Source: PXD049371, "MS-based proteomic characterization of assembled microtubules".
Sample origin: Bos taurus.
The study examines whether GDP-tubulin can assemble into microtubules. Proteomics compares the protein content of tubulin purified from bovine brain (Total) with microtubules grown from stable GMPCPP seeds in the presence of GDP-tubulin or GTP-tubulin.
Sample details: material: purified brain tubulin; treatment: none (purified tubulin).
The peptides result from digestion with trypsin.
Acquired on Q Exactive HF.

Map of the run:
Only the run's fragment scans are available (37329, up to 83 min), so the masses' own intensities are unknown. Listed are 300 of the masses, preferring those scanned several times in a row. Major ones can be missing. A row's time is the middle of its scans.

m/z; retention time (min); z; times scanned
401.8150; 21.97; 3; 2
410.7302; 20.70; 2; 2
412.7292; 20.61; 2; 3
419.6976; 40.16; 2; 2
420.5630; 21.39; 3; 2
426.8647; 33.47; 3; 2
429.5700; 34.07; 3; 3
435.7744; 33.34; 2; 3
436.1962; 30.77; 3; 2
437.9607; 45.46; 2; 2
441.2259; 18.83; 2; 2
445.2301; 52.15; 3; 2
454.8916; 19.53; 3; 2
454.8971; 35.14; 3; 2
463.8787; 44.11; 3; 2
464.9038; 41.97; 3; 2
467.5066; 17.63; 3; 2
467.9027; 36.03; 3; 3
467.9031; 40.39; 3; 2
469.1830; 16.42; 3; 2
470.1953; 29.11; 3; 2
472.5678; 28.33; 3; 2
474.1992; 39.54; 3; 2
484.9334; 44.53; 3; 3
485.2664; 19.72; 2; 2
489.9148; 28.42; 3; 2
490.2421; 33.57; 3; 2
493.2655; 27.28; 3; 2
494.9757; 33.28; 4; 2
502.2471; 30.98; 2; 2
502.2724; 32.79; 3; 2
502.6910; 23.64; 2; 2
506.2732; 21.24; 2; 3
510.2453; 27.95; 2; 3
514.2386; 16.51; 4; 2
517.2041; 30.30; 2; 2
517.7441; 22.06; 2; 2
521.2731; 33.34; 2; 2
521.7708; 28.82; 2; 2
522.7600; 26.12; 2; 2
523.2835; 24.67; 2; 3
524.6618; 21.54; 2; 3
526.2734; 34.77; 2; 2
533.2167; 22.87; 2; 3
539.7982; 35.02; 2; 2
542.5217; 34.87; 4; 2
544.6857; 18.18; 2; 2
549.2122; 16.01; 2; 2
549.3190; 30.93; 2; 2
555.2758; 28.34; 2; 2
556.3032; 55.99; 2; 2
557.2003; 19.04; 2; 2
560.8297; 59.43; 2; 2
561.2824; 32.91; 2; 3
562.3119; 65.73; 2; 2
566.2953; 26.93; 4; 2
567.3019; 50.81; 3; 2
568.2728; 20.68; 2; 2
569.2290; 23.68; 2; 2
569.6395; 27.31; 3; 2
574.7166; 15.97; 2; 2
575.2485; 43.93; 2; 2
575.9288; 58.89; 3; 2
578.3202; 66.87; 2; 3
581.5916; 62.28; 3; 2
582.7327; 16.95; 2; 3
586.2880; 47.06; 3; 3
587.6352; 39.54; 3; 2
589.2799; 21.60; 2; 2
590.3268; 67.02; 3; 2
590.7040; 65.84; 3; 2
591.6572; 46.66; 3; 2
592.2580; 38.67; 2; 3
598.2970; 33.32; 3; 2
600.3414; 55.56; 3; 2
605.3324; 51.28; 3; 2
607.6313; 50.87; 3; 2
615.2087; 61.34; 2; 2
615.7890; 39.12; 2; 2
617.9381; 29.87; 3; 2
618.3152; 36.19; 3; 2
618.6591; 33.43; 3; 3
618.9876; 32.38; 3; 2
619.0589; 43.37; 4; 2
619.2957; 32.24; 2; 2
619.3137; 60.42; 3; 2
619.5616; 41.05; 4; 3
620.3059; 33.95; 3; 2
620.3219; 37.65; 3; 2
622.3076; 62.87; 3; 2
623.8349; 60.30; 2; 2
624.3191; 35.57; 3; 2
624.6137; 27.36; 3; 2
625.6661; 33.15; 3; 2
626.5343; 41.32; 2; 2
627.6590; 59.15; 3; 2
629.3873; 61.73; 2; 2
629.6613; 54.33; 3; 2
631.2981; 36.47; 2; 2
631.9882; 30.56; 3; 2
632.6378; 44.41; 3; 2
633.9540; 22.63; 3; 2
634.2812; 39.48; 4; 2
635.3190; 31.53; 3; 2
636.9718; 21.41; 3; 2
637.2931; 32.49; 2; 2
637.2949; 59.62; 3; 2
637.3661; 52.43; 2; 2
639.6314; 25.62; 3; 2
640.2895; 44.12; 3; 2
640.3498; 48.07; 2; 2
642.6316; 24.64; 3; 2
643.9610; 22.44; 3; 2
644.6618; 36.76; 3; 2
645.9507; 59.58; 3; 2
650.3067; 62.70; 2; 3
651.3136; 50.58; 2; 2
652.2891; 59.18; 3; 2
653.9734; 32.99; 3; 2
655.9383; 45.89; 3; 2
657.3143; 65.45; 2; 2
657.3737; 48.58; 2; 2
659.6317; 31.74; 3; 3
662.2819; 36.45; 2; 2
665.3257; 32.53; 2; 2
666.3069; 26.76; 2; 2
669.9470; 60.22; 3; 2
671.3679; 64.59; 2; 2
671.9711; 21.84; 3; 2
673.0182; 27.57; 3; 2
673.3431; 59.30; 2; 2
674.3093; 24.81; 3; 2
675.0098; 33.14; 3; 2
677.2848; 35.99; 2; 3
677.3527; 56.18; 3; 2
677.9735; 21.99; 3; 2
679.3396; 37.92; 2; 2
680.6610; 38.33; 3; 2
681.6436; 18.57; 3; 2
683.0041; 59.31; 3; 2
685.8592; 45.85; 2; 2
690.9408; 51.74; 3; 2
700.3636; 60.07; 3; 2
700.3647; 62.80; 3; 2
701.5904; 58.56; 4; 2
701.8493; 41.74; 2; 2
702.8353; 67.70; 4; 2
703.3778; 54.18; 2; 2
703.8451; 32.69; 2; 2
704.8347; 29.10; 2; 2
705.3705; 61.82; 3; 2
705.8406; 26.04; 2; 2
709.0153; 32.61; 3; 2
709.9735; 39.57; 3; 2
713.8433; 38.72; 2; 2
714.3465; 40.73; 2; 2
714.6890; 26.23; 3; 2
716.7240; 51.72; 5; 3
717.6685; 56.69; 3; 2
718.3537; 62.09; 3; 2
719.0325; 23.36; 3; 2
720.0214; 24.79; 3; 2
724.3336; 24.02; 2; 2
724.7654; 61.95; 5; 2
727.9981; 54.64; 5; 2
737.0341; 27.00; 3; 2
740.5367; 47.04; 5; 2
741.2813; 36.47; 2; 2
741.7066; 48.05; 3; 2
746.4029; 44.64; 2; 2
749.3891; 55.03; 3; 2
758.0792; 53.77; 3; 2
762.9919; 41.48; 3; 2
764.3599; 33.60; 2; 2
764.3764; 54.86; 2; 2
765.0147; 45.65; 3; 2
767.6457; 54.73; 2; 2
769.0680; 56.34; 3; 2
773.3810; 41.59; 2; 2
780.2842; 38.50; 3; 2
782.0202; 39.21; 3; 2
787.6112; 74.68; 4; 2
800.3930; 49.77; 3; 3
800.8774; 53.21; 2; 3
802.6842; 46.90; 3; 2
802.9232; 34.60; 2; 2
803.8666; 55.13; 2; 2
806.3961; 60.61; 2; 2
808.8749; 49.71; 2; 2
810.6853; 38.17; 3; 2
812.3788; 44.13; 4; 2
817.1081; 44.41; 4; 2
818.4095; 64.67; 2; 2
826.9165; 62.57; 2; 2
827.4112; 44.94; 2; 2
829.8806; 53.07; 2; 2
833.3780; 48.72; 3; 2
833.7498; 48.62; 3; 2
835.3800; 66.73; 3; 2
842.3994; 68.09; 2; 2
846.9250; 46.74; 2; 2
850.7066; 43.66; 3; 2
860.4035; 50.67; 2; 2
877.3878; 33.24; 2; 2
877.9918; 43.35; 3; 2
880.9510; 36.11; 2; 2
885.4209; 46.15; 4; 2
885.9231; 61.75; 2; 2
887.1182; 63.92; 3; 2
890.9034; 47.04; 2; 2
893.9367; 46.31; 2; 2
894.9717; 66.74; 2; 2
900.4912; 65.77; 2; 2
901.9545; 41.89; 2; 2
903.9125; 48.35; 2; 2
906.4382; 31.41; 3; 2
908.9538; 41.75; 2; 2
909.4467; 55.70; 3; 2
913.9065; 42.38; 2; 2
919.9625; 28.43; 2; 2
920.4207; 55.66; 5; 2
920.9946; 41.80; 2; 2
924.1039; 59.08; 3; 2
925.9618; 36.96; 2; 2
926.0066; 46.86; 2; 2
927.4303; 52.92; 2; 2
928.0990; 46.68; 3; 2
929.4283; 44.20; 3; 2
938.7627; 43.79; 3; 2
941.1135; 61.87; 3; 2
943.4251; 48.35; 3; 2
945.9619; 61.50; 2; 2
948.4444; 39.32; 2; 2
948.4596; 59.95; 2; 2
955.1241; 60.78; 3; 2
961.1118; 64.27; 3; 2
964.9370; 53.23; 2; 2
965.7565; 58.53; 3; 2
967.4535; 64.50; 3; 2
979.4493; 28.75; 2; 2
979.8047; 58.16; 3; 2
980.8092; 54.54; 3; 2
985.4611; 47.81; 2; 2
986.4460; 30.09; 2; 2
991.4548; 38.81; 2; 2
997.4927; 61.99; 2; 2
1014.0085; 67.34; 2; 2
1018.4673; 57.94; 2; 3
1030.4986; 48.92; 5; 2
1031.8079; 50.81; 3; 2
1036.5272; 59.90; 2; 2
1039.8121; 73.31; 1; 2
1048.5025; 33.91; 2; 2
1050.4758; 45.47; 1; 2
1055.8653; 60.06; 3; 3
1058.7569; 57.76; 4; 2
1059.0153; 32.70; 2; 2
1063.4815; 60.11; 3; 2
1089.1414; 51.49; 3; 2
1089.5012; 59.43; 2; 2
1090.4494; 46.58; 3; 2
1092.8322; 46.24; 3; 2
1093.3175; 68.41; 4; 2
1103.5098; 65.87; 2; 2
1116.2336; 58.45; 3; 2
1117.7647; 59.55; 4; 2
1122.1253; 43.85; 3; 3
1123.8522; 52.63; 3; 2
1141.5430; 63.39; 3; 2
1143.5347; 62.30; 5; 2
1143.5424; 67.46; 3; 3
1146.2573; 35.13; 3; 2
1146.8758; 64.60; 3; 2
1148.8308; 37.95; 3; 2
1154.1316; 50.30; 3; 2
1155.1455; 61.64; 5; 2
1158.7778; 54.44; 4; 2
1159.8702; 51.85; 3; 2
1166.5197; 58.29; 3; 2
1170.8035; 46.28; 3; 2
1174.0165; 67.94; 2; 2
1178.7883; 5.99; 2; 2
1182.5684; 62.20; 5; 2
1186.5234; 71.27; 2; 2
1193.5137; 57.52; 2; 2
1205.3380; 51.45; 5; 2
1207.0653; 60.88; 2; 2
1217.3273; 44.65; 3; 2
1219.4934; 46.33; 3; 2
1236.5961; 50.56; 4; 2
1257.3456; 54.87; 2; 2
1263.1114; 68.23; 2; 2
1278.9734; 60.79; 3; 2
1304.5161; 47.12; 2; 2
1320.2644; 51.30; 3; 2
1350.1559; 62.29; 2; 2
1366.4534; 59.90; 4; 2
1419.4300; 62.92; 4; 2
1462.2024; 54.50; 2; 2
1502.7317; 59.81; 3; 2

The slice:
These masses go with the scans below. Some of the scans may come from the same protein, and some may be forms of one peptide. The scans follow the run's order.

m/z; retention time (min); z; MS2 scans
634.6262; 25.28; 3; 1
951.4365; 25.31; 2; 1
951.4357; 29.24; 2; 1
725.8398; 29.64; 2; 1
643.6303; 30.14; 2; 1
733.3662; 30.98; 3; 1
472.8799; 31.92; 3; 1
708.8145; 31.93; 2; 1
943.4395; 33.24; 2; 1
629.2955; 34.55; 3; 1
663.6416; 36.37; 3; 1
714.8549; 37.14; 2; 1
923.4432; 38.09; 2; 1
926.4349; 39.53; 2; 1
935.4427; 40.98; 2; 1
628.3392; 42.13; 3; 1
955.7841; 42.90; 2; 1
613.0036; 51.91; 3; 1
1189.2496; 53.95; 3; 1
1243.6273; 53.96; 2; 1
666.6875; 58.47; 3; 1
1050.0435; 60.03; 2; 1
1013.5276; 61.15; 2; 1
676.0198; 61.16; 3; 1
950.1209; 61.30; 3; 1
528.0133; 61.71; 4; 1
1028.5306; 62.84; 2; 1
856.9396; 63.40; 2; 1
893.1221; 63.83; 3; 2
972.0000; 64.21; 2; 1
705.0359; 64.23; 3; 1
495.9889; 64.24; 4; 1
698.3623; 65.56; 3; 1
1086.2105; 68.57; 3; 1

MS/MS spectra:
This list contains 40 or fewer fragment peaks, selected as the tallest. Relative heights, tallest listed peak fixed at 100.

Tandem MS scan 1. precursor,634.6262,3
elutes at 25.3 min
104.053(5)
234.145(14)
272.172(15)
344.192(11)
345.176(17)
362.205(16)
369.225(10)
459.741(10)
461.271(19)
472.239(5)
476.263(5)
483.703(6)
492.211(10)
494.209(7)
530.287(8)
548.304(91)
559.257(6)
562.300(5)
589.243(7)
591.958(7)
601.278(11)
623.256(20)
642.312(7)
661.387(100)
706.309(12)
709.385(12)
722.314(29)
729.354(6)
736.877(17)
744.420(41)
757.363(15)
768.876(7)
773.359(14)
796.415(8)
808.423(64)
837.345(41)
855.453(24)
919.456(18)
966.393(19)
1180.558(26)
Peak assignments: 234.145 y2 +SK, 362.205 y3 +Q, 461.271 y4 +V, 548.304 y5 +S, 661.387 y6 +L, 808.423 y7 +M[+15.9949], 1180.558 y10 +DEQ, 768.876 y13^2 +KEV, 494.209 b4, 623.256 b5 +E, 722.314 b6 +V, 837.345 b7 +D, 966.393 b8 +E, 483.703 b8^2, 344.192 y3-H2O, 345.176 y3-NH3, 530.287 y5-H2O, 744.420 y7-CH4SO, 919.456 y8-NH3, 459.741 y8-H2O^2, 559.257 b5-CH4SO, 472.239 internal-KEVD, 104.053 immonium M
Best candidate: M[+15.9949]SMKEVDEQM[+15.9949]LSVQSK
Match probability: 0.75
Next best: MSM[+15.9949]KEVDEQM[+15.9949]LSVQSK, 0.25
The site of the modification is ambiguous.
Protein: Tubulin beta-4A chain (TUBB4A, Q3ZBU7)

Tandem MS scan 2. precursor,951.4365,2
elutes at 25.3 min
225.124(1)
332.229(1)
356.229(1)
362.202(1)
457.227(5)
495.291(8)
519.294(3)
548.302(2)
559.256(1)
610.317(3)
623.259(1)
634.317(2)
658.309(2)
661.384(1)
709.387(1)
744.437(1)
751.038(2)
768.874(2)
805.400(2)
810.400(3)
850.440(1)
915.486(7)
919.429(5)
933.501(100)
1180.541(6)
Peak assignments: 362.202 y3 +QSK, 548.302 y5 +SV, 661.384 y6 +L, 1180.541 y10, 768.874 y13^2 +KEV, 623.259 b5, 919.429 precursor-CH4SO^2
Best candidate: M[+15.9949]SMKEVDEQM[+15.9949]LSVQSK
Match probability: 0.50
Next best: MSM[+15.9949]KEVDEQM[+15.9949]LSVQSK, 0.40
The site of the modification is ambiguous.
Protein: Tubulin beta-4A chain (TUBB4A, Q3ZBU7)

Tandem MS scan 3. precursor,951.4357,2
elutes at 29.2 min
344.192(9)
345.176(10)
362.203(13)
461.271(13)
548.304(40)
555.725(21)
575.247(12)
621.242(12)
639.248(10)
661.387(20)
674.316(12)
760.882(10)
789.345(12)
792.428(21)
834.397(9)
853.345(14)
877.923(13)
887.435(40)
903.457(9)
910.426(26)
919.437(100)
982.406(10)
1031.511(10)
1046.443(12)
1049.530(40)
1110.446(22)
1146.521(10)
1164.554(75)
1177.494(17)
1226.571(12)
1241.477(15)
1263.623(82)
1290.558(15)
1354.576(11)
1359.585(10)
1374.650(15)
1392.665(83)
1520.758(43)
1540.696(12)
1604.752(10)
Peak assignments: 362.203 y3 +QSK, 461.271 y4 +V, 548.304 y5 +S, 661.387 y6 +L, 792.428 y7 +M, 1049.530 y9 +EQ, 1164.554 y10 +D, 1263.623 y11 +V, 1392.665 y12 +E, 1520.758 y13 +K, 760.882 y13^2, 834.397 y14^2 +M[+15.9949], 877.923 y15^2 +S, 639.248 b5, 853.345 b7 +VD, 1110.446 b9 +EQ, 555.725 b9^2, 1241.477 b10 +M, 621.242 b10^2, 1354.576 b11 +L, 344.192 y3-H2O, 345.176 y3-NH3, 903.457 y8-NH3, 1031.511 y9-H2O, 1374.650 y12-H2O, 575.247 b5-CH4SO, 674.316 b6-CH4SO, 789.345 b7-CH4SO, 1046.443 b9-CH4SO, 919.437 precursor-CH4SO^2
Best candidate: M[+15.9949]SM[+15.9949]KEVDEQMLSVQSK
Match probability: 0.99
Protein: Tubulin beta-4A chain (TUBB4A, Q3ZBU7)

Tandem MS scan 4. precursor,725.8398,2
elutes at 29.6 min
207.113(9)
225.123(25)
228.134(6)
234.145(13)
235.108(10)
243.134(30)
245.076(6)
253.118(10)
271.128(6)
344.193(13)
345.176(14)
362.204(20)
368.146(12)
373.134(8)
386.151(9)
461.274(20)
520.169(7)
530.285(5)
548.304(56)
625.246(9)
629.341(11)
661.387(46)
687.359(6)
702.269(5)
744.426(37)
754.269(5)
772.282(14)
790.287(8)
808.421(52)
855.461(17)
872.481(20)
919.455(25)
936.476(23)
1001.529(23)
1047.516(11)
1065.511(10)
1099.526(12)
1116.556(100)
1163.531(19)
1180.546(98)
Relative to scan 3, this peptide measures about 451.19 Da lighter. The peaks in common include scan 3's y3, y4, y5 and y6. Shifted by that mass: scan 3's b10 to 790.287 (b6 here).
Peak assignments: 234.145 y2 +SK, 362.204 y3 +Q, 461.274 y4 +V, 548.304 y5 +S, 661.387 y6 +L, 808.421 y7 +M[+15.9949], 936.476 y8 +Q, 1065.511 y9 +E, 1180.546 y10 +D, 271.128 b2 +[+42.0106]-EV, 386.151 b3 +D, 790.287 b6 +EQM[+15.9949], 344.193 y3-H2O, 345.176 y3-NH3, 530.285 y5-H2O, 744.426 y7-CH4SO, 872.481 y8-CH4SO, 919.455 y8-NH3, 1001.529 y9-CH4SO, 1047.516 y9-H2O, 1116.556 y10-CH4SO, 1163.531 y10-NH3, 253.118 b2-H2O, 368.146 b3-H2O, 625.246 b5-H2O, 772.282 b6-H2O, 243.134 a2, 228.134 internal-VQ, 245.076 internal-DE, 373.134 internal-DEQ, 520.169 internal-DEQM[+15.9949]
Best candidate: [+42.0106]-EVDEQM[+15.9949]LSVQSK
Match probability: 0.75
Protein: Tubulin beta-4A chain (TUBB4A, Q3ZBU7), if the peptide is right

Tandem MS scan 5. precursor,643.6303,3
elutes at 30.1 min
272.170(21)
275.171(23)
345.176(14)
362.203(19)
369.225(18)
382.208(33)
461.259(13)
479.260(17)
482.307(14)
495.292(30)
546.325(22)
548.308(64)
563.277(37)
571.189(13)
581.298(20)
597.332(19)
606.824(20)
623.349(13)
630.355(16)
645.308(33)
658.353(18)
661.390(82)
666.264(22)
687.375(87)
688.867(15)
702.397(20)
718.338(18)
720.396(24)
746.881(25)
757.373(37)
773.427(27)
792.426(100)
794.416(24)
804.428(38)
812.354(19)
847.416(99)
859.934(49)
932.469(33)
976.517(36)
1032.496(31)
Peak assignments: 362.203 y3 +QSK, 548.308 y5 +SV, 661.390 y6 +L, 792.426 y7 +M, 666.264 b5, 345.176 y3-NH3, 1032.496 y9-NH3
Best candidate: [+43.0058]-MSM[+15.9949]KEVDEQMLSVQSK
Match probability: 0.20
Next best: [+43.0058]-M[+15.9949]SMKEVDEQMLSVQSK, 0.15
The site of the modification is ambiguous.
Protein: Tubulin beta-4A chain (TUBB4A, Q3ZBU7), if the peptide is right

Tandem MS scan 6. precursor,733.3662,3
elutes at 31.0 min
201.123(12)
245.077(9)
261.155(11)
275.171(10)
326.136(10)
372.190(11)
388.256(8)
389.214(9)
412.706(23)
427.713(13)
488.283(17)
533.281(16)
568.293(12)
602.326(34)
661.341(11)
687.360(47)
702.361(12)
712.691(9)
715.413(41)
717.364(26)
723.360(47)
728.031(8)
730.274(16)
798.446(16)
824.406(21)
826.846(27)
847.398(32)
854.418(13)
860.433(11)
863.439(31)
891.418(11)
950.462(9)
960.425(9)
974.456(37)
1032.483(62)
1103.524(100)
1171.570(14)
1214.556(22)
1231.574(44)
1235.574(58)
Peak assignments: 687.360 b5, 824.406 b6 +H, 412.706 b6^2, 533.281 b8^2 +IQ, 661.341 b11^2 +AGQ, 201.123 y4-NH3^2
Best candidate: [+42.0106]-M[+15.9949]REIVHIQAGQC[+57.0215]GNQIGTK
Match probability: 0.30
Protein: Tubulin beta-6 chain (TUBB6, Q2HJ81), if the peptide is right

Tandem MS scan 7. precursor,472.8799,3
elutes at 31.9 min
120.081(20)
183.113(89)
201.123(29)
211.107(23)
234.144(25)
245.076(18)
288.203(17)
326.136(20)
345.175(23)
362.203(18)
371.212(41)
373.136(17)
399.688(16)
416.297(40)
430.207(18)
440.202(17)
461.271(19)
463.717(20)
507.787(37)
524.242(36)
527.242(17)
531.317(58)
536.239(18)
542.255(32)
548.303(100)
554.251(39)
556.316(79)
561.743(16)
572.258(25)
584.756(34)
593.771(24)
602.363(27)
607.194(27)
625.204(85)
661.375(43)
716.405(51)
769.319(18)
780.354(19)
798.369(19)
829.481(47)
Relative to scan 3, this peptide measures about 485.24 Da lighter. Shared peaks include scan 3's y3, y4 and y5. Shifted by that mass: that scan's b9 to 625.204 (b5 here).
Peak assignments: 234.144 y2 +SK, 362.203 y3 +Q, 461.271 y4 +V, 548.303 y5 +S, 625.204 b5, 345.175 y3-NH3, 211.107 b2-H2O, 607.194 b5-H2O, 201.123 a2
Best candidate: EVDEQMLSVQSK with an aluminium ion in place of three protons (+23.958 Da); the site is not settled
Match probability: 0.90
Protein: Tubulin beta-4A chain (TUBB4A, Q3ZBU7)

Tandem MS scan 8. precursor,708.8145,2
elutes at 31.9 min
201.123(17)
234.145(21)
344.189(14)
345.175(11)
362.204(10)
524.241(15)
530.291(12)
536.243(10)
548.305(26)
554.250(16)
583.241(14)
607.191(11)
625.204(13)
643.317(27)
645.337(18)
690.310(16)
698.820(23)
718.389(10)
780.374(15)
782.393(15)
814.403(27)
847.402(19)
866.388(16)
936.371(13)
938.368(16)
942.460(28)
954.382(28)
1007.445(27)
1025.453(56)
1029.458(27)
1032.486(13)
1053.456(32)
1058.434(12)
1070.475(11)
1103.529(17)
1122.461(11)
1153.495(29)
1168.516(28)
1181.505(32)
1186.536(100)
Peak assignments: 234.145 y2 +SK, 362.204 y3 +Q, 548.305 y5 +SV, 625.204 b5, 344.189 y3-H2O, 345.175 y3-NH3, 530.291 y5-H2O, 1032.486 y9-NH3, 607.191 b5-H2O, 938.368 b8-H2O, 201.123 a2
Best candidate: EVDEQMLSVQSK with an aluminium ion in place of three protons (+23.958 Da) (unlocalised)
Match probability: 0.40
Protein: Tubulin beta-4A chain (TUBB4A, Q3ZBU7), if the peptide is right

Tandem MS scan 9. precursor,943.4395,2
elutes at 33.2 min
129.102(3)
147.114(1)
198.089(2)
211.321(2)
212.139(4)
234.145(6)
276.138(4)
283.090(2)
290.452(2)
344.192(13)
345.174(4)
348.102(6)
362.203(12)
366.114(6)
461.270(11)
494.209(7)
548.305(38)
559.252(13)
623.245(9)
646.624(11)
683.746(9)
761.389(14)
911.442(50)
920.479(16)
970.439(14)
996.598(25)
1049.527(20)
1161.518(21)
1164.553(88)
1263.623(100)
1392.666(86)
Against scan 3, this peptide measures about 15.99 Da lighter. Recurring here: scan 3's y3, y4, y5, y9, y10, y11 and y12. Shifted by that mass: that scan's b5 to 623.245.
Peak assignments: 147.114 y1 +K, 234.145 y2 +S, 362.203 y3 +Q, 461.270 y4 +V, 548.305 y5 +S, 920.479 y8 +QML, 1049.527 y9 +E, 1164.553 y10 +D, 1263.623 y11 +V, 1392.666 y12 +E, 366.114 b3 +M[+15.9949]SM, 494.209 b4 +K, 623.245 b5 +E, 129.102 y1-H2O, 344.192 y3-H2O, 345.174 y3-NH3, 348.102 b3-H2O, 559.252 b5-CH4SO, 911.442 precursor-CH4SO^2
Best candidate: M[+15.9949]SMKEVDEQMLSVQSK
Match probability: 0.55
Next best: MSM[+15.9949]KEVDEQMLSVQSK, 0.45
The site of the modification is ambiguous.
Protein: Tubulin beta-4A chain (TUBB4A, Q3ZBU7)

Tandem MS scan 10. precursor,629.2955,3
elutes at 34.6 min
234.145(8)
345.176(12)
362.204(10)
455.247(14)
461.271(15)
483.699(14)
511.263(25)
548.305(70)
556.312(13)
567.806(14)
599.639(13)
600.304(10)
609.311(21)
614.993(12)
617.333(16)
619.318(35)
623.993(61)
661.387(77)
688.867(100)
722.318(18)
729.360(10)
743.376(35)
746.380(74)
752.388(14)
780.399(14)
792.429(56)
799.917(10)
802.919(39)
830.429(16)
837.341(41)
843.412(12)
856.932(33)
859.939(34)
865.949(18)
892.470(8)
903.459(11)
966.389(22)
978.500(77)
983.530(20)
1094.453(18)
Compared with scan 3, the neutral mass is about 15.99 Da lighter. Shared peaks include scan 3's y3, y4, y5, y6 and y7. Shifted by that mass: scan 3's b7 to 837.341, b9 to 1094.453.
Peak assignments: 234.145 y2 +SK, 362.204 y3 +Q, 461.271 y4 +V, 548.305 y5 +S, 661.387 y6 +L, 792.429 y7 +M, 722.318 b6, 837.341 b7 +D, 966.389 b8 +E, 483.699 b8^2, 1094.453 b9 +Q, 345.176 y3-NH3, 903.459 y8-NH3
Best candidate: MSM[+15.9949]KEVDEQMLSVQSK
Match probability: 0.70
Next best: M[+15.9949]SMKEVDEQMLSVQSK, 0.30
The site of the modification is ambiguous.
Protein: Tubulin beta-4A chain (TUBB4A, Q3ZBU7)

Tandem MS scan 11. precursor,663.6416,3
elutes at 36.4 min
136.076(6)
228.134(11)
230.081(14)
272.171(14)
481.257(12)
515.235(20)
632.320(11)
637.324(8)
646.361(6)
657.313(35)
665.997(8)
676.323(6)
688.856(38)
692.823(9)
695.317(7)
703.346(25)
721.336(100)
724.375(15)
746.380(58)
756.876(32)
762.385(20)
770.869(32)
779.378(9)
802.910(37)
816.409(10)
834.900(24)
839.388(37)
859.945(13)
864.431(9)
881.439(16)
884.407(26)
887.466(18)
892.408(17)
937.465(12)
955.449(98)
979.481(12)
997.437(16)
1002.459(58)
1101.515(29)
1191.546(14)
Peak assignments: 892.408 b7, 515.235 b8^2 +H, 657.313 b11^2 +VGQ, 692.823 b12^2 +A, 721.336 b13^2 +G, 770.869 b14^2 +V, 834.900 b15^2 +Q, 228.134 internal-AGV
Best candidate: M[+15.9949]REC[+57.0215]ISVHVGQAGVQMGN
Match probability: 0.90
Protein: Tubulin alpha-4A chain (TUBA4A, P81948)

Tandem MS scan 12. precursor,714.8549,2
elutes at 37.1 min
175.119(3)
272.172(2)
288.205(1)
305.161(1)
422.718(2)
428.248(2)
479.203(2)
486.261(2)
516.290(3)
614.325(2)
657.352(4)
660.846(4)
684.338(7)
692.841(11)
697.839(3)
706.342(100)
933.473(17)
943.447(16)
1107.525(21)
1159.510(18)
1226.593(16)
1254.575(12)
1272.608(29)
Peak assignments: 175.119 y1 +R, 943.447 y7, 1159.510 y9 +SE, 1272.608 y10 +I, 486.261 b4, 614.325 b5 +Q, 1107.525 b9, 1254.575 b10 +F, 305.161 y2-NH3, 1226.593 a10, 706.342 precursor-NH3^2
Best candidate: RISEQFSAM[+57.0215]FR
Match probability: 0.65
Protein: Tubulin beta-6 chain (TUBB6, Q2HJ81), if the peptide is right

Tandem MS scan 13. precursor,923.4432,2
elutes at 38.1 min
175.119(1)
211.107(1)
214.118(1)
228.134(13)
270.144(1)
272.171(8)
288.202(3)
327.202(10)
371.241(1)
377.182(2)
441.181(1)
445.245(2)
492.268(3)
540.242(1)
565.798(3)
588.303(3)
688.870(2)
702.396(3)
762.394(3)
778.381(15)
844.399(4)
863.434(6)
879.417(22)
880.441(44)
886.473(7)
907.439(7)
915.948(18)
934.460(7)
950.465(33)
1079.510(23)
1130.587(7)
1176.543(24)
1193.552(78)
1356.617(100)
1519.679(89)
Peak assignments: none
Best candidate: no reliable match

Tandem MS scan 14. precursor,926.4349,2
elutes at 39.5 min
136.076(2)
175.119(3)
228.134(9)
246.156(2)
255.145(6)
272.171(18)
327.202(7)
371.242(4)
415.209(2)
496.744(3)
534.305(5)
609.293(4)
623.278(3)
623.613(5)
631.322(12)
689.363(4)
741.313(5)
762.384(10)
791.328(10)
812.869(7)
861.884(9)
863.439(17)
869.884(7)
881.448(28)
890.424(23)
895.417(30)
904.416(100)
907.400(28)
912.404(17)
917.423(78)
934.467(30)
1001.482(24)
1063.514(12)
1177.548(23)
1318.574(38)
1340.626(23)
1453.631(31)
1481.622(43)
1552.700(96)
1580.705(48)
Peak assignments: none
Best candidate: unknown

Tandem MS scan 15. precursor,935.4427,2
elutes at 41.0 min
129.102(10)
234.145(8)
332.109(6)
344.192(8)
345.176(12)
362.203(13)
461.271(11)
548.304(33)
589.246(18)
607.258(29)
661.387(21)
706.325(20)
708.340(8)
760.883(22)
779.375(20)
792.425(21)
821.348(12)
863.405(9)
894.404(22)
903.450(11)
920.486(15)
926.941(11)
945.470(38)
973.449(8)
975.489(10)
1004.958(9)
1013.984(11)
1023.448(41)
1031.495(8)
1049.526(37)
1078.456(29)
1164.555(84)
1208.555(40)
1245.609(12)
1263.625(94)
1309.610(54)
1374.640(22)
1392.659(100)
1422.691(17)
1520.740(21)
Relative to scan 3, this peptide measures about 31.99 Da lighter. Recurring here: scan 3's y5, y6, y7, y9, y10, y11, y12 and y13^2. Moved by the same mass: scan 3's b5 to 607.258, b7 to 821.348, b9 to 1078.456.
Peak assignments: 234.145 y2 +SK, 362.203 y3 +Q, 461.271 y4 +V, 548.304 y5 +S, 661.387 y6 +L, 792.425 y7 +M, 920.486 y8 +Q, 1049.526 y9 +E, 1164.555 y10 +D, 1263.625 y11 +V, 1392.659 y12 +E, 760.883 y13^2 +K, 607.258 b5, 706.325 b6 +V, 821.348 b7 +D, 1078.456 b9 +EQ, 129.102 y1-H2O, 344.192 y3-H2O, 345.176 y3-NH3, 1245.609 y11-H2O, 332.109 b3-H2O, 589.246 b5-H2O
Best candidate: MSMKEVDEQMLSVQSK
Match probability: 0.99
Protein: Tubulin beta-4A chain (TUBB4A, Q3ZBU7)

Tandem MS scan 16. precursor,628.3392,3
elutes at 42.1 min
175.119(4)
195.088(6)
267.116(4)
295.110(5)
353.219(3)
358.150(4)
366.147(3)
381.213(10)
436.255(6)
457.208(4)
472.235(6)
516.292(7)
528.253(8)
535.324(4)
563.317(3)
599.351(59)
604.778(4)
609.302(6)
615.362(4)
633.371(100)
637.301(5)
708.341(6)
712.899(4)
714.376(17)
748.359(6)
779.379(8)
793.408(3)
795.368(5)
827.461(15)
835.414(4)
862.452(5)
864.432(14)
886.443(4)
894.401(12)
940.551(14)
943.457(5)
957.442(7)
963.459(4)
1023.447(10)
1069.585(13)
Peak assignments: 175.119 y1 +R, 599.351 y5, 714.376 y6 +D, 827.461 y7 +I, 940.551 y8 +I, 1069.585 y9 +E, 195.088 b2 +GH, 358.150 b3 +Y, 943.457 b8, 472.235 b8^2
Best candidate: GHYTIGK[+57.0215]EIIDPVLDR
Match probability: 0.70
Protein: Tubulin alpha-4A chain (TUBA4A, P81948), if the peptide is right

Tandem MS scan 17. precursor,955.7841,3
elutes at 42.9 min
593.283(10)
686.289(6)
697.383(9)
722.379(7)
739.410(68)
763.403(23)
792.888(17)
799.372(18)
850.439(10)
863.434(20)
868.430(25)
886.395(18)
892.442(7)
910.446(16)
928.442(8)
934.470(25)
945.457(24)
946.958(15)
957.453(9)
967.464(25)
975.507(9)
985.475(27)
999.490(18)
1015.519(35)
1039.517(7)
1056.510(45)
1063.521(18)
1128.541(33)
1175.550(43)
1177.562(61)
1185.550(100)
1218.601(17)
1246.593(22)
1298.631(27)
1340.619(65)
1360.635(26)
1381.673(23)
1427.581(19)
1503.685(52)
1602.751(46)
Peak assignments: none
Best candidate: no reliable match

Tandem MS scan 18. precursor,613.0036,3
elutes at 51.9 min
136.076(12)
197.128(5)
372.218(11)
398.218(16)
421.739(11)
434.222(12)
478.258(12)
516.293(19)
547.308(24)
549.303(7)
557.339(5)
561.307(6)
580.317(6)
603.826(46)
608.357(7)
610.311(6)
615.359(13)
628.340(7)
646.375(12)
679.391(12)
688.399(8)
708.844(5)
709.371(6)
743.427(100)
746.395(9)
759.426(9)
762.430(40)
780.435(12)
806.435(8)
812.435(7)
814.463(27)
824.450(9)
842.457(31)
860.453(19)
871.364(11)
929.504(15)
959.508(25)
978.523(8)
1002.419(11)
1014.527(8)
Peak assignments: 860.453 y16-H2O^2
Best candidate: VQIVDPGQILDGINLSK[+27.9949]
Match probability: 0.25
Next best: [+27.9949]-VQIVDPGQILDGINLSK, 0.05; GDFIALDLGGSSFRILR, 0.05
Protein: Pecanex-like protein (PCNX1, F1MXC4), if the peptide is right

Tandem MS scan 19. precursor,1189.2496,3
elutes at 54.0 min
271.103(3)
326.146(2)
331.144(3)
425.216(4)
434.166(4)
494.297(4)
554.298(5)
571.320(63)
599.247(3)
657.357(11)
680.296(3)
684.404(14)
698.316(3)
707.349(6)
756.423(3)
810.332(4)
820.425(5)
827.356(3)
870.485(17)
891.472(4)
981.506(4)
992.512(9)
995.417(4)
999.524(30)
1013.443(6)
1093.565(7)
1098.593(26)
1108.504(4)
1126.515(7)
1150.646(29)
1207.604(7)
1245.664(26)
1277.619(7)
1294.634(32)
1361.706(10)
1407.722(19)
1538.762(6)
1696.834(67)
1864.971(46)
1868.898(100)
Peak assignments: 571.320 y5, 684.404 y6 +I, 870.485 y7 +W, 999.524 y8 +E, 1098.593 y9 +V, 1245.664 y10 +F, 554.298 y5-NH3, 981.506 y8-H2O, 326.146 internal-PNN, 425.216 internal-PNNV
Best candidate: MSTKEVDEQLLNVQTRNSSC[+57.0215]FVEWIPNNVK
Match probability: 0.60

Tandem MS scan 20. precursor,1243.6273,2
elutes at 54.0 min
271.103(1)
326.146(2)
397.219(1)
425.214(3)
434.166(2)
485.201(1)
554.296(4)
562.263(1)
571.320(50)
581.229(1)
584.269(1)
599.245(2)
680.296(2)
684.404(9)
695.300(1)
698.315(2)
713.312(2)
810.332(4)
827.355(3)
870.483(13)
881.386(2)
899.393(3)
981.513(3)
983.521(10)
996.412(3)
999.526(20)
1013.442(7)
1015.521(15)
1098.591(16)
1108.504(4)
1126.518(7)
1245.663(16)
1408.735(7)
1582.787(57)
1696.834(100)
Peak assignments: 571.320 y5, 684.404 y6 +I, 870.483 y7 +W, 999.526 y8 +E, 1098.591 y9 +V, 1245.663 y10 +F, 1408.735 y11 +Y, 1582.787 y13 +SS, 1696.834 y14 +N, 554.296 y5-NH3, 981.513 y8-H2O, 326.146 internal-PNN, 425.214 internal-PNNV, 485.201 internal-SSYF, 562.263 internal-FVEW
Best candidate: M[+15.9949]LSVQSKNSSYFVEWIPNNVK
Match probability: 0.90
Protein: Tubulin beta-4A chain (TUBB4A, Q3ZBU7)

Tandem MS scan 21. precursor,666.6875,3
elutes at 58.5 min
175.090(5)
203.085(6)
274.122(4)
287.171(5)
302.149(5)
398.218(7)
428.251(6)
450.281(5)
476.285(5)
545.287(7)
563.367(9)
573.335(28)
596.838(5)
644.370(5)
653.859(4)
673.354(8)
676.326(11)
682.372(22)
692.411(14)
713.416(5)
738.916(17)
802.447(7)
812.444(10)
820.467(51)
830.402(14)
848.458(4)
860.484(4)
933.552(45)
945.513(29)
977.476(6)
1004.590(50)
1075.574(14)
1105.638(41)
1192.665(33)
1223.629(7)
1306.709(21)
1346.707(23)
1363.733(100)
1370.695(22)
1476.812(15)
Peak assignments: 450.281 y3 +FKR, 563.367 y4 +L, 692.411 y5 +E, 820.467 y6 +Q, 933.552 y7 +I, 1004.590 y8 +A, 1105.638 y9 +T, 1192.665 y10 +S, 596.838 y10^2, 1306.709 y11 +N, 653.859 y11^2, 1363.733 y12 +G, 682.372 y12^2, 1476.812 y13 +I, 738.916 y13^2, 812.444 y14^2 +F, 203.085 b2 +MA, 274.122 b3 +A, 1346.707 y12-NH3, 175.090 a2
Best candidate: MAATFIGNSTAIQELFKR
Match probability: 0.99
Protein: Tubulin beta-4A chain (TUBB4A, Q3ZBU7)

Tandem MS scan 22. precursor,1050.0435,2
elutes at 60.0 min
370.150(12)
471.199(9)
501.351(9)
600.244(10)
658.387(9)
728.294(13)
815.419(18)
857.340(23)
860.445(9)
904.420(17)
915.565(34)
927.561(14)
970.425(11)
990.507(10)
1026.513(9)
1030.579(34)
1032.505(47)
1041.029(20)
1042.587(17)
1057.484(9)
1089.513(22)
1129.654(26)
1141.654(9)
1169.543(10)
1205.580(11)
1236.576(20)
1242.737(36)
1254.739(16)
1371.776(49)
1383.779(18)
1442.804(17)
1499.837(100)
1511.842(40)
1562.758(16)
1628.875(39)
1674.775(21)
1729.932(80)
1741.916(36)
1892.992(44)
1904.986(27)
Peak assignments: none
Best candidate: unknown

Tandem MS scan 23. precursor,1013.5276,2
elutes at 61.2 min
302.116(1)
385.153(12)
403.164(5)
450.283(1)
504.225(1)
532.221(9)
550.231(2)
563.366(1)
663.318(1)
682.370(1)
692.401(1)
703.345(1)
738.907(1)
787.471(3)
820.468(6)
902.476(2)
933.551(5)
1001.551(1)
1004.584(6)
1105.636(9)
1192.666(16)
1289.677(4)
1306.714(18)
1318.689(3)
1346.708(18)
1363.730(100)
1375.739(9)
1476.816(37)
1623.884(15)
Compared with scan 21, the neutral mass is about 28.00 Da heavier. The peaks in common include scan 21's y8, y9, y10, y11, y12, y12^2, y13 and y13^2. Moved by the same mass: scan 21's b3 to 302.116.
Peak assignments: 450.283 y3 +FKR, 563.366 y4 +L, 692.401 y5 +E, 820.468 y6 +Q, 933.551 y7 +I, 1004.584 y8 +A, 1105.636 y9 +T, 1192.666 y10 +S, 1306.714 y11 +N, 1363.730 y12 +G, 682.370 y12^2, 1476.816 y13 +I, 738.907 y13^2, 1623.884 y14 +F, 302.116 b3 +[+27.9949]-MAA, 403.164 b4 +T, 550.231 b5 +F, 663.318 b6 +I, 1289.677 y11-NH3, 1346.708 y12-NH3, 385.153 b4-H2O, 532.221 b5-H2O
Best candidate: [+27.9949]-MAATFIGNSTAIQELFKR
Match probability: 0.80
Protein: Tubulin beta-4A chain (TUBB4A, Q3ZBU7), if the peptide is right

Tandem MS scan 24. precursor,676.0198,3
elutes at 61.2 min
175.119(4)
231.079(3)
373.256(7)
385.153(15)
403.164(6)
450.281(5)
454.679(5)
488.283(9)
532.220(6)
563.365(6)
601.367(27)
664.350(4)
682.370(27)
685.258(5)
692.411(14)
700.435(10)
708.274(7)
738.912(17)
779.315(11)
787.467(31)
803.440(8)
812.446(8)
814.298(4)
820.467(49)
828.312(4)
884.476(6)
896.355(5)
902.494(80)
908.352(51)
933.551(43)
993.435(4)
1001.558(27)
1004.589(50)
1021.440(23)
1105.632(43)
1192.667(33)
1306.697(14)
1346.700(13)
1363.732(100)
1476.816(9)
Relative to scan 21, this peptide measures about 28.00 Da heavier. Shared peaks include that scan's y8, y9, y10, y12, y12^2, y13, y13^2 and y14^2. Moved by the same mass: that scan's b2 to 231.079.
Peak assignments: 175.119 y1 +R, 450.281 y3 +FK, 563.365 y4 +L, 692.411 y5 +E, 820.467 y6 +Q, 933.551 y7 +I, 1004.589 y8 +A, 1105.632 y9 +T, 1192.667 y10 +S, 1363.732 y12 +GN, 682.370 y12^2, 1476.816 y13 +I, 738.912 y13^2, 812.446 y14^2 +F, 231.079 b2 +[+27.9949]-MA, 403.164 b4 +AT, 803.440 y6-NH3, 1346.700 y12-NH3, 385.153 b4-H2O, 532.220 b5-H2O
Best candidate: [+27.9949]-MAATFIGNSTAIQELFKR
Match probability: 0.75
Next best: MAAT[+27.9949]FIGNSTAIQELFKR, 0.10
The site of the modification is ambiguous.
Protein: Tubulin beta-4A chain (TUBB4A, Q3ZBU7)

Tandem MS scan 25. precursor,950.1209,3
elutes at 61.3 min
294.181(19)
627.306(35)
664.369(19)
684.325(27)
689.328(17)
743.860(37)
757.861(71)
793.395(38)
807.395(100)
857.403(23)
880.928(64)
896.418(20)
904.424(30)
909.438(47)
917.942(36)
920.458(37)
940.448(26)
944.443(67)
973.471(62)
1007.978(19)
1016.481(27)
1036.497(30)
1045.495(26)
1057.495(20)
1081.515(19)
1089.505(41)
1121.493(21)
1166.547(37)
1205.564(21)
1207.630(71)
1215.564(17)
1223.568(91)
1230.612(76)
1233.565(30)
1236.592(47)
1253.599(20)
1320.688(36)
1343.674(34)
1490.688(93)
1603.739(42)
Peak assignments: 689.328 y6, 1007.978 y18^2, 1081.515 y19^2 +F, 1230.612 y22^2 +GQL, 1016.481 b18^2, 1233.565 y12-NH3, 1343.674 y24-H2O^2, 973.471 b9-NH3, 1036.497 b19-NH3^2, 944.443 precursor-NH3^3
Best candidate: SGPFGQLFRPDNFIFGQTGAGNNWAK plus a sodium ion in place of a proton (+21.982 Da), site not determined
Match probability: 0.40
Protein: Tubulin beta-6 chain (TUBB6, Q2HJ81), if the peptide is right

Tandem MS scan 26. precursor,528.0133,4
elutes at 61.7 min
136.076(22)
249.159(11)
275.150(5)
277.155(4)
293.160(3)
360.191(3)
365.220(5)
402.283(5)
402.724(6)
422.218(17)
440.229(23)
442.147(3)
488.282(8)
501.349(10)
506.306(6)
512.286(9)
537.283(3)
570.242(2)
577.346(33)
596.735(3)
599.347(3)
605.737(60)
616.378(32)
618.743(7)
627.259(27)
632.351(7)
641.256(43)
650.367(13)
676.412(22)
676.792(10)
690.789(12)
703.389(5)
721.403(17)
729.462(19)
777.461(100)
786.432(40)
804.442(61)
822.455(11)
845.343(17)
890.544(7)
Peak assignments: 402.283 y3 +VRK, 501.349 y4 +V, 616.378 y5 +D, 729.462 y6 +L, 442.147 b8^2, 605.737 b11^2 +LVD, 641.256 b12^2 +A, 690.789 b13^2 +V, 599.347 y5-NH3, 596.735 b11-H2O^2, 136.076 immonium Y
Best candidate: GHYTEGAELVDAVLDVVRK plus a calcium ion in place of two protons (+37.947 Da), site not determined
Match probability: 0.40
Protein: Tubulin beta-4A chain (TUBB4A, Q3ZBU7), if the peptide is right

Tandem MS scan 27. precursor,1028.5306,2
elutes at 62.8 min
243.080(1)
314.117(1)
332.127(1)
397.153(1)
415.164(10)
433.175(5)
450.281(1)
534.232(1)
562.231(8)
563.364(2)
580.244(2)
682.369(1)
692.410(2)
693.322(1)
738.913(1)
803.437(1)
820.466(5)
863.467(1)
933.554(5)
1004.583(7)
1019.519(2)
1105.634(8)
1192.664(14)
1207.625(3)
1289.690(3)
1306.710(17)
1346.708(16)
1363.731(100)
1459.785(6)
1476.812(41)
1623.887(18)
Peak assignments: 450.281 y3 +FKR, 563.364 y4 +L, 692.410 y5 +E, 820.466 y6 +Q, 933.554 y7 +I, 1004.583 y8 +A, 1105.634 y9 +T, 1192.664 y10 +S, 1306.710 y11 +N, 1363.731 y12 +G, 682.369 y12^2, 1476.812 y13 +I, 738.913 y13^2, 1623.887 y14 +F, 332.127 b3 +MAE, 433.175 b4 +T, 580.244 b5 +F, 693.322 b6 +I, 803.437 y6-NH3, 1289.690 y11-NH3, 1346.708 y12-NH3, 1459.785 y13-NH3, 314.117 b3-H2O, 415.164 b4-H2O, 562.231 b5-H2O, 1019.519 precursor-H2O^2
Best candidate: MAETFIGNSTAIQELFKR
Match probability: 0.75

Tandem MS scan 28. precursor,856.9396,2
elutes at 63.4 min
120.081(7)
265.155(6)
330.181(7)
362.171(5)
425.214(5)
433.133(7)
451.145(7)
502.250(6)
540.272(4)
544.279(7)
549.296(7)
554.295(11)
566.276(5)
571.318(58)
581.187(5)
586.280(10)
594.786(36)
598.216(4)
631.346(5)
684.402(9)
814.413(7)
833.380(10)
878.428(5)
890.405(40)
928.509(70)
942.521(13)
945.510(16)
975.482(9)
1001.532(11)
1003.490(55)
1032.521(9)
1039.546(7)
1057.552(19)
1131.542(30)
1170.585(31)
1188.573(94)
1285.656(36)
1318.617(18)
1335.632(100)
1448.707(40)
Peak assignments: 265.155 y2 +VF, 833.380 b7, 890.405 b8 +G, 1003.490 b9 +L, 502.250 b9^2, 1131.542 b10 +Q, 566.276 b10^2, 1188.573 b11 +G, 594.786 b11^2, 1335.632 b12 +F, 1448.707 b13 +L, 554.295 b5-H2O, 586.280 b11-NH3^2, 1318.617 b12-NH3, 120.081 immonium F
Best candidate: KLSDQC[+57.0215]TGLQGFLVF
Match probability: 0.99
Protein: Tubulin alpha-4A chain (TUBA4A, P81948)

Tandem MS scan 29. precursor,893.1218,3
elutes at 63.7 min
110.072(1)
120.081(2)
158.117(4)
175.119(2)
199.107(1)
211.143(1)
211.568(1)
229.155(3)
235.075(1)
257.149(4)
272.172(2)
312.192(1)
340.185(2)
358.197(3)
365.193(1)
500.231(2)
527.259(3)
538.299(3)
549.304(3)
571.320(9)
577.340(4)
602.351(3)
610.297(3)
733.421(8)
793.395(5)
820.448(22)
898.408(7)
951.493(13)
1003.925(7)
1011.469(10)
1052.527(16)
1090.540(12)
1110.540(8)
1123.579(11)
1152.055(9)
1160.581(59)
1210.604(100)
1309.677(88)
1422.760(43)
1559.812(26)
Peak assignments: 175.119 y1 +R, 577.340 y5, 733.421 y7 +GV, 820.448 y8 +S, 951.493 y9 +M, 1052.527 y10 +T, 1123.579 y11 +A, 1210.604 y12 +S, 1309.677 y13 +V, 1422.760 y14 +L, 1559.812 y15 +H, 1160.581 y22^2, 257.149 b2 +[+42.0106]-LT, 358.197 b3 +T, 1152.055 b22^2, 340.185 b3-H2O, 229.155 a2, 199.107 internal-TP, 365.193 internal-LNH, 110.072 immonium H
Best candidate: [+42.0106]-LTTPTYGDLNHLVSATMSGVTTSLR
Match probability: 0.80
Protein: Tubulin beta-6 chain (TUBB6, Q2HJ81), if the peptide is right

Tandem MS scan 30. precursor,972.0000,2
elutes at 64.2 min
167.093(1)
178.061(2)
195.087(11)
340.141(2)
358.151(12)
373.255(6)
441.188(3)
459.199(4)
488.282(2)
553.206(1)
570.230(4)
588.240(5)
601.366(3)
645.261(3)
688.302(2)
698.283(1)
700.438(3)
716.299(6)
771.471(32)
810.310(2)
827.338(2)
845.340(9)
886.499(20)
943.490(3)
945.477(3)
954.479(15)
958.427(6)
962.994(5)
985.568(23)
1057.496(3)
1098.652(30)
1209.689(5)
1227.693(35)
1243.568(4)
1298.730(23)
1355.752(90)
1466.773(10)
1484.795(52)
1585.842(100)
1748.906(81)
Peak assignments: 373.255 y3 +VVR, 488.282 y4 +D, 601.366 y5 +L, 700.438 y6 +V, 771.471 y7 +A, 886.499 y8 +D, 985.568 y9 +V, 1098.652 y10 +L, 1227.693 y11 +E, 1298.730 y12 +A, 1355.752 y13 +G, 1484.795 y14 +E, 1585.842 y15 +T, 1748.906 y16 +Y, 943.490 y17^2 +H, 195.087 b2 +GH, 358.151 b3 +Y, 459.199 b4 +T, 588.240 b5 +E, 645.261 b6 +G, 716.299 b7 +A, 845.340 b8 +E, 958.427 b9 +L, 1057.496 b10 +V, 1243.568 b12 +DA, 1209.689 y11-H2O, 1466.773 y14-H2O, 340.141 b3-H2O, 441.188 b4-H2O, 570.230 b5-H2O, 698.283 b7-H2O, 827.338 b8-H2O, 167.093 a2, 688.302 a7, 962.994 precursor-H2O^2
Best candidate: GHYTEGAELVDAVLDVVR
Match probability: 0.99
Protein: Tubulin beta-4A chain (TUBB4A, Q3ZBU7)

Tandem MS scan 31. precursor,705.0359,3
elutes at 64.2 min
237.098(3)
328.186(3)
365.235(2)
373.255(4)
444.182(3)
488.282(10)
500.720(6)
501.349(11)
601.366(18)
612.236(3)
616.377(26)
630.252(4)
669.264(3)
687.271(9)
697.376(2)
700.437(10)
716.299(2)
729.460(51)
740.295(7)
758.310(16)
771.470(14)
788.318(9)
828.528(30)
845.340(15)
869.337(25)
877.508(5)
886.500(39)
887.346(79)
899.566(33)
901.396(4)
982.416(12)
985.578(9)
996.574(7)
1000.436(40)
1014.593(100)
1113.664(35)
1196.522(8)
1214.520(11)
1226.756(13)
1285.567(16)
Peak assignments: 501.349 y4, 616.377 y5 +D, 729.460 y6 +L, 365.235 y6^2, 828.528 y7 +V, 899.566 y8 +A, 1014.593 y9 +D, 1113.664 y10 +V, 1226.756 y11 +L, 237.098 b2 +[+42.0106]-GH, 630.252 b5 +YTE, 687.271 b6 +G, 758.310 b7 +A, 887.346 b8 +E, 444.182 b8^2, 1000.436 b9 +L, 500.720 b9^2, 1214.520 b11 +VD, 1285.567 b12 +A, 996.574 y9-H2O, 612.236 b5-H2O, 669.264 b6-H2O, 740.295 b7-H2O, 869.337 b8-H2O, 1196.522 b11-H2O, 328.186 internal-LVD
Best candidate: [+42.0106]-GHYTEGAELVDAVLDVVRK
Match probability: 0.85
Protein: Tubulin beta-4A chain (TUBB4A, Q3ZBU7)

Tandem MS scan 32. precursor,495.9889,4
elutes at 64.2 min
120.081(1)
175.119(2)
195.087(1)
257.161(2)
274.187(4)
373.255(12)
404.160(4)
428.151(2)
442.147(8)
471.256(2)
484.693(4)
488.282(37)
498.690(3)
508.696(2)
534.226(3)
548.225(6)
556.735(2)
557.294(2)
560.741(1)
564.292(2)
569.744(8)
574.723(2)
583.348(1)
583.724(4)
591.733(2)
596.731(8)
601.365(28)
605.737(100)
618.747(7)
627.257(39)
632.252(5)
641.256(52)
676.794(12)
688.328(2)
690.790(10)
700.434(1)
Compared with scan 30, the neutral mass is about 37.94 Da heavier. Shared peaks include scan 30's b2, y3, y4, y5 and y6.
Peak assignments: 175.119 y1 +R, 274.187 y2 +V, 373.255 y3 +V, 488.282 y4 +D, 601.365 y5 +L, 700.434 y6 +V, 195.087 b2 +GH, 442.147 b8^2, 498.690 b9^2 +L, 548.225 b10^2 +V, 605.737 b11^2 +D, 641.256 b12^2 +A, 690.790 b13^2 +V, 257.161 y2-NH3, 471.256 y4-NH3, 627.257 b6-H2O, 596.731 b11-H2O^2, 632.252 b12-H2O^2
Best candidate: GHYTEGAELVDAVLDVVR + a calcium ion in place of two protons (+37.947 Da) (site open)
Match probability: 0.90
Protein: Tubulin beta-4A chain (TUBB4A, Q3ZBU7)

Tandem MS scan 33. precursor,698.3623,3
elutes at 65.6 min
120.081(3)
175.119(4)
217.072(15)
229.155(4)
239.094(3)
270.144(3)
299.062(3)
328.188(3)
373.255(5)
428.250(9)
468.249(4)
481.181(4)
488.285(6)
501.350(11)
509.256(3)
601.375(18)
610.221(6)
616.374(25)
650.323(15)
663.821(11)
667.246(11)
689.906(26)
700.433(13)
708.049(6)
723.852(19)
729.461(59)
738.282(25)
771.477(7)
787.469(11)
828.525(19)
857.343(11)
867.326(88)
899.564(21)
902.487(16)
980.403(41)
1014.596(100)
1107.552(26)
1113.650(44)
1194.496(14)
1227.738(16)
Peak assignments: none
Best candidate: not identified

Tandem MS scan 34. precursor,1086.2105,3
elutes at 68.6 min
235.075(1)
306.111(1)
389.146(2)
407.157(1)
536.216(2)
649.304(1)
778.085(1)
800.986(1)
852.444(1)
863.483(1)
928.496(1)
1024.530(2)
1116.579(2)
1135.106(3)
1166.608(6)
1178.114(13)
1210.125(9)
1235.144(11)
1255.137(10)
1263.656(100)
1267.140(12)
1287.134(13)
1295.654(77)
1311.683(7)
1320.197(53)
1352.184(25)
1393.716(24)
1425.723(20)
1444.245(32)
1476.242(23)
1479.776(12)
Peak assignments: 1166.608 y19^2, 1210.125 y20^2 +S, 1267.140 y21^2 +N, 1295.654 y22^2 +G, 1352.184 y23^2 +I, 1425.723 y24^2 +F, 1476.242 y25^2 +T, 306.111 b3 +MSS, 407.157 b4 +T, 1235.144 b22^2, 1178.114 y20-CH4SO^2, 1263.656 y22-CH4SO^2, 1287.134 y22-NH3^2, 1320.197 y23-CH4SO^2, 1444.245 y25-CH4SO^2, 389.146 b4-H2O, 536.216 b5-H2O, 649.304 b6-H2O
Best candidate: MSSTFIGNSTAIQELFKRISEQFTAM[+15.9949]FR
Match probability: 0.55
Next best: M[+31.9898]AATFIGNSTAIQELFKRISEQFTAM[+15.9949]FR, 0.35
The fragments do not clearly separate these candidates.

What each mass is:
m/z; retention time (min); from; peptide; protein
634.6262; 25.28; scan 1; M[+15.9949]SMKEVDEQM[+15.9949]LSVQSK (site uncertain); TUBB4A
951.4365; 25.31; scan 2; M[+15.9949]SMKEVDEQM[+15.9949]LSVQSK (site uncertain); TUBB4A
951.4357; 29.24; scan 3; M[+15.9949]SM[+15.9949]KEVDEQMLSVQSK; TUBB4A
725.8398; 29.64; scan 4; [+42.0106]-EVDEQM[+15.9949]LSVQSK (uncertain); TUBB4A, if the peptide is right
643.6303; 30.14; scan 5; [+43.0058]-MSM[+15.9949]KEVDEQMLSVQSK (only a guess); TUBB4A, if the peptide is right
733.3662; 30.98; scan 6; [+42.0106]-M[+15.9949]REIVHIQAGQC[+57.0215]GNQIGTK (only a guess); TUBB6, if the peptide is right
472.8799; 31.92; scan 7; EVDEQMLSVQSK and an aluminium ion in place of three protons (+23.958 Da), position not fixed by the fragments; TUBB4A
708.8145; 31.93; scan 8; EVDEQMLSVQSK + an aluminium ion in place of three protons (+23.958 Da) (site open) (only a guess); TUBB4A, if the peptide is right
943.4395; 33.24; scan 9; M[+15.9949]SMKEVDEQMLSVQSK (site uncertain); TUBB4A
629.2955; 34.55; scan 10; MSM[+15.9949]KEVDEQMLSVQSK (site uncertain); TUBB4A
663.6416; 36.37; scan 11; M[+15.9949]REC[+57.0215]ISVHVGQAGVQMGN; TUBA4A
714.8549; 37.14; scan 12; RISEQFSAM[+57.0215]FR (uncertain); TUBB6, if the peptide is right
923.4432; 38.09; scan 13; unassigned; -
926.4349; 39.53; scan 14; unassigned; -
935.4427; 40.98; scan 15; MSMKEVDEQMLSVQSK; TUBB4A
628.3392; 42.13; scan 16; GHYTIGK[+57.0215]EIIDPVLDR (uncertain); TUBA4A, if the peptide is right
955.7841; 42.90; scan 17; unassigned; -
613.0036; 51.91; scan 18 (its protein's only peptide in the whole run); VQIVDPGQILDGINLSK[+27.9949] (only a guess); PCNX1, if the peptide is right (rests on one peptide)
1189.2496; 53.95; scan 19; MSTKEVDEQLLNVQTRNSSC[+57.0215]FVEWIPNNVK (uncertain); -
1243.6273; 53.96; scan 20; M[+15.9949]LSVQSKNSSYFVEWIPNNVK; TUBB4A
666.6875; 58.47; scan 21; MAATFIGNSTAIQELFKR; TUBB4A
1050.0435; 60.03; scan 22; unassigned; -
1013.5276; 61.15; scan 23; [+27.9949]-MAATFIGNSTAIQELFKR (uncertain); TUBB4A, if the peptide is right
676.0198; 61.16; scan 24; [+27.9949]-MAATFIGNSTAIQELFKR (site uncertain); TUBB4A
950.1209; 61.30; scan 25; SGPFGQLFRPDNFIFGQTGAGNNWAK plus a sodium ion in place of a proton (+21.982 Da), site not determined (only a guess); TUBB6, if the peptide is right
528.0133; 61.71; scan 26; GHYTEGAELVDAVLDVVRK with a calcium ion in place of two protons (+37.947 Da); the site is not settled (only a guess); TUBB4A, if the peptide is right
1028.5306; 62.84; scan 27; MAETFIGNSTAIQELFKR (uncertain); -
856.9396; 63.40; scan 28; KLSDQC[+57.0215]TGLQGFLVF; TUBA4A
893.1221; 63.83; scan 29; [+42.0106]-LTTPTYGDLNHLVSATMSGVTTSLR (uncertain); TUBB6, if the peptide is right
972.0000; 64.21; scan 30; GHYTEGAELVDAVLDVVR; TUBB4A
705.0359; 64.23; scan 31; [+42.0106]-GHYTEGAELVDAVLDVVRK; TUBB4A
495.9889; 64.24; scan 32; GHYTEGAELVDAVLDVVR + a calcium ion in place of two protons (+37.947 Da) (site open); TUBB4A
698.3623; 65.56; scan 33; unassigned; -
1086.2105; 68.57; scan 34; MSSTFIGNSTAIQELFKRISEQFTAM[+15.9949]FR (uncertain); -

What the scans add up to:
- Scans 1, 2, 3, 7, 9, 10, 15, 20, 21, 24, 30, 31 and 32: 6 peptides of Tubulin beta-4A chain (TUBB4A, Q3ZBU7). These scans cover residues 104-122, 321-350 and 363-380 of its 444 residues. Scans 4, 5, 8, 23 and 26 may belong here too.
- Scans 11 and 28: 2 peptides of Tubulin alpha-4A chain (TUBA4A, P81948). These scans cover residues 1-18 and 124-138 of its 448 residues. Scan 16 may belong here too.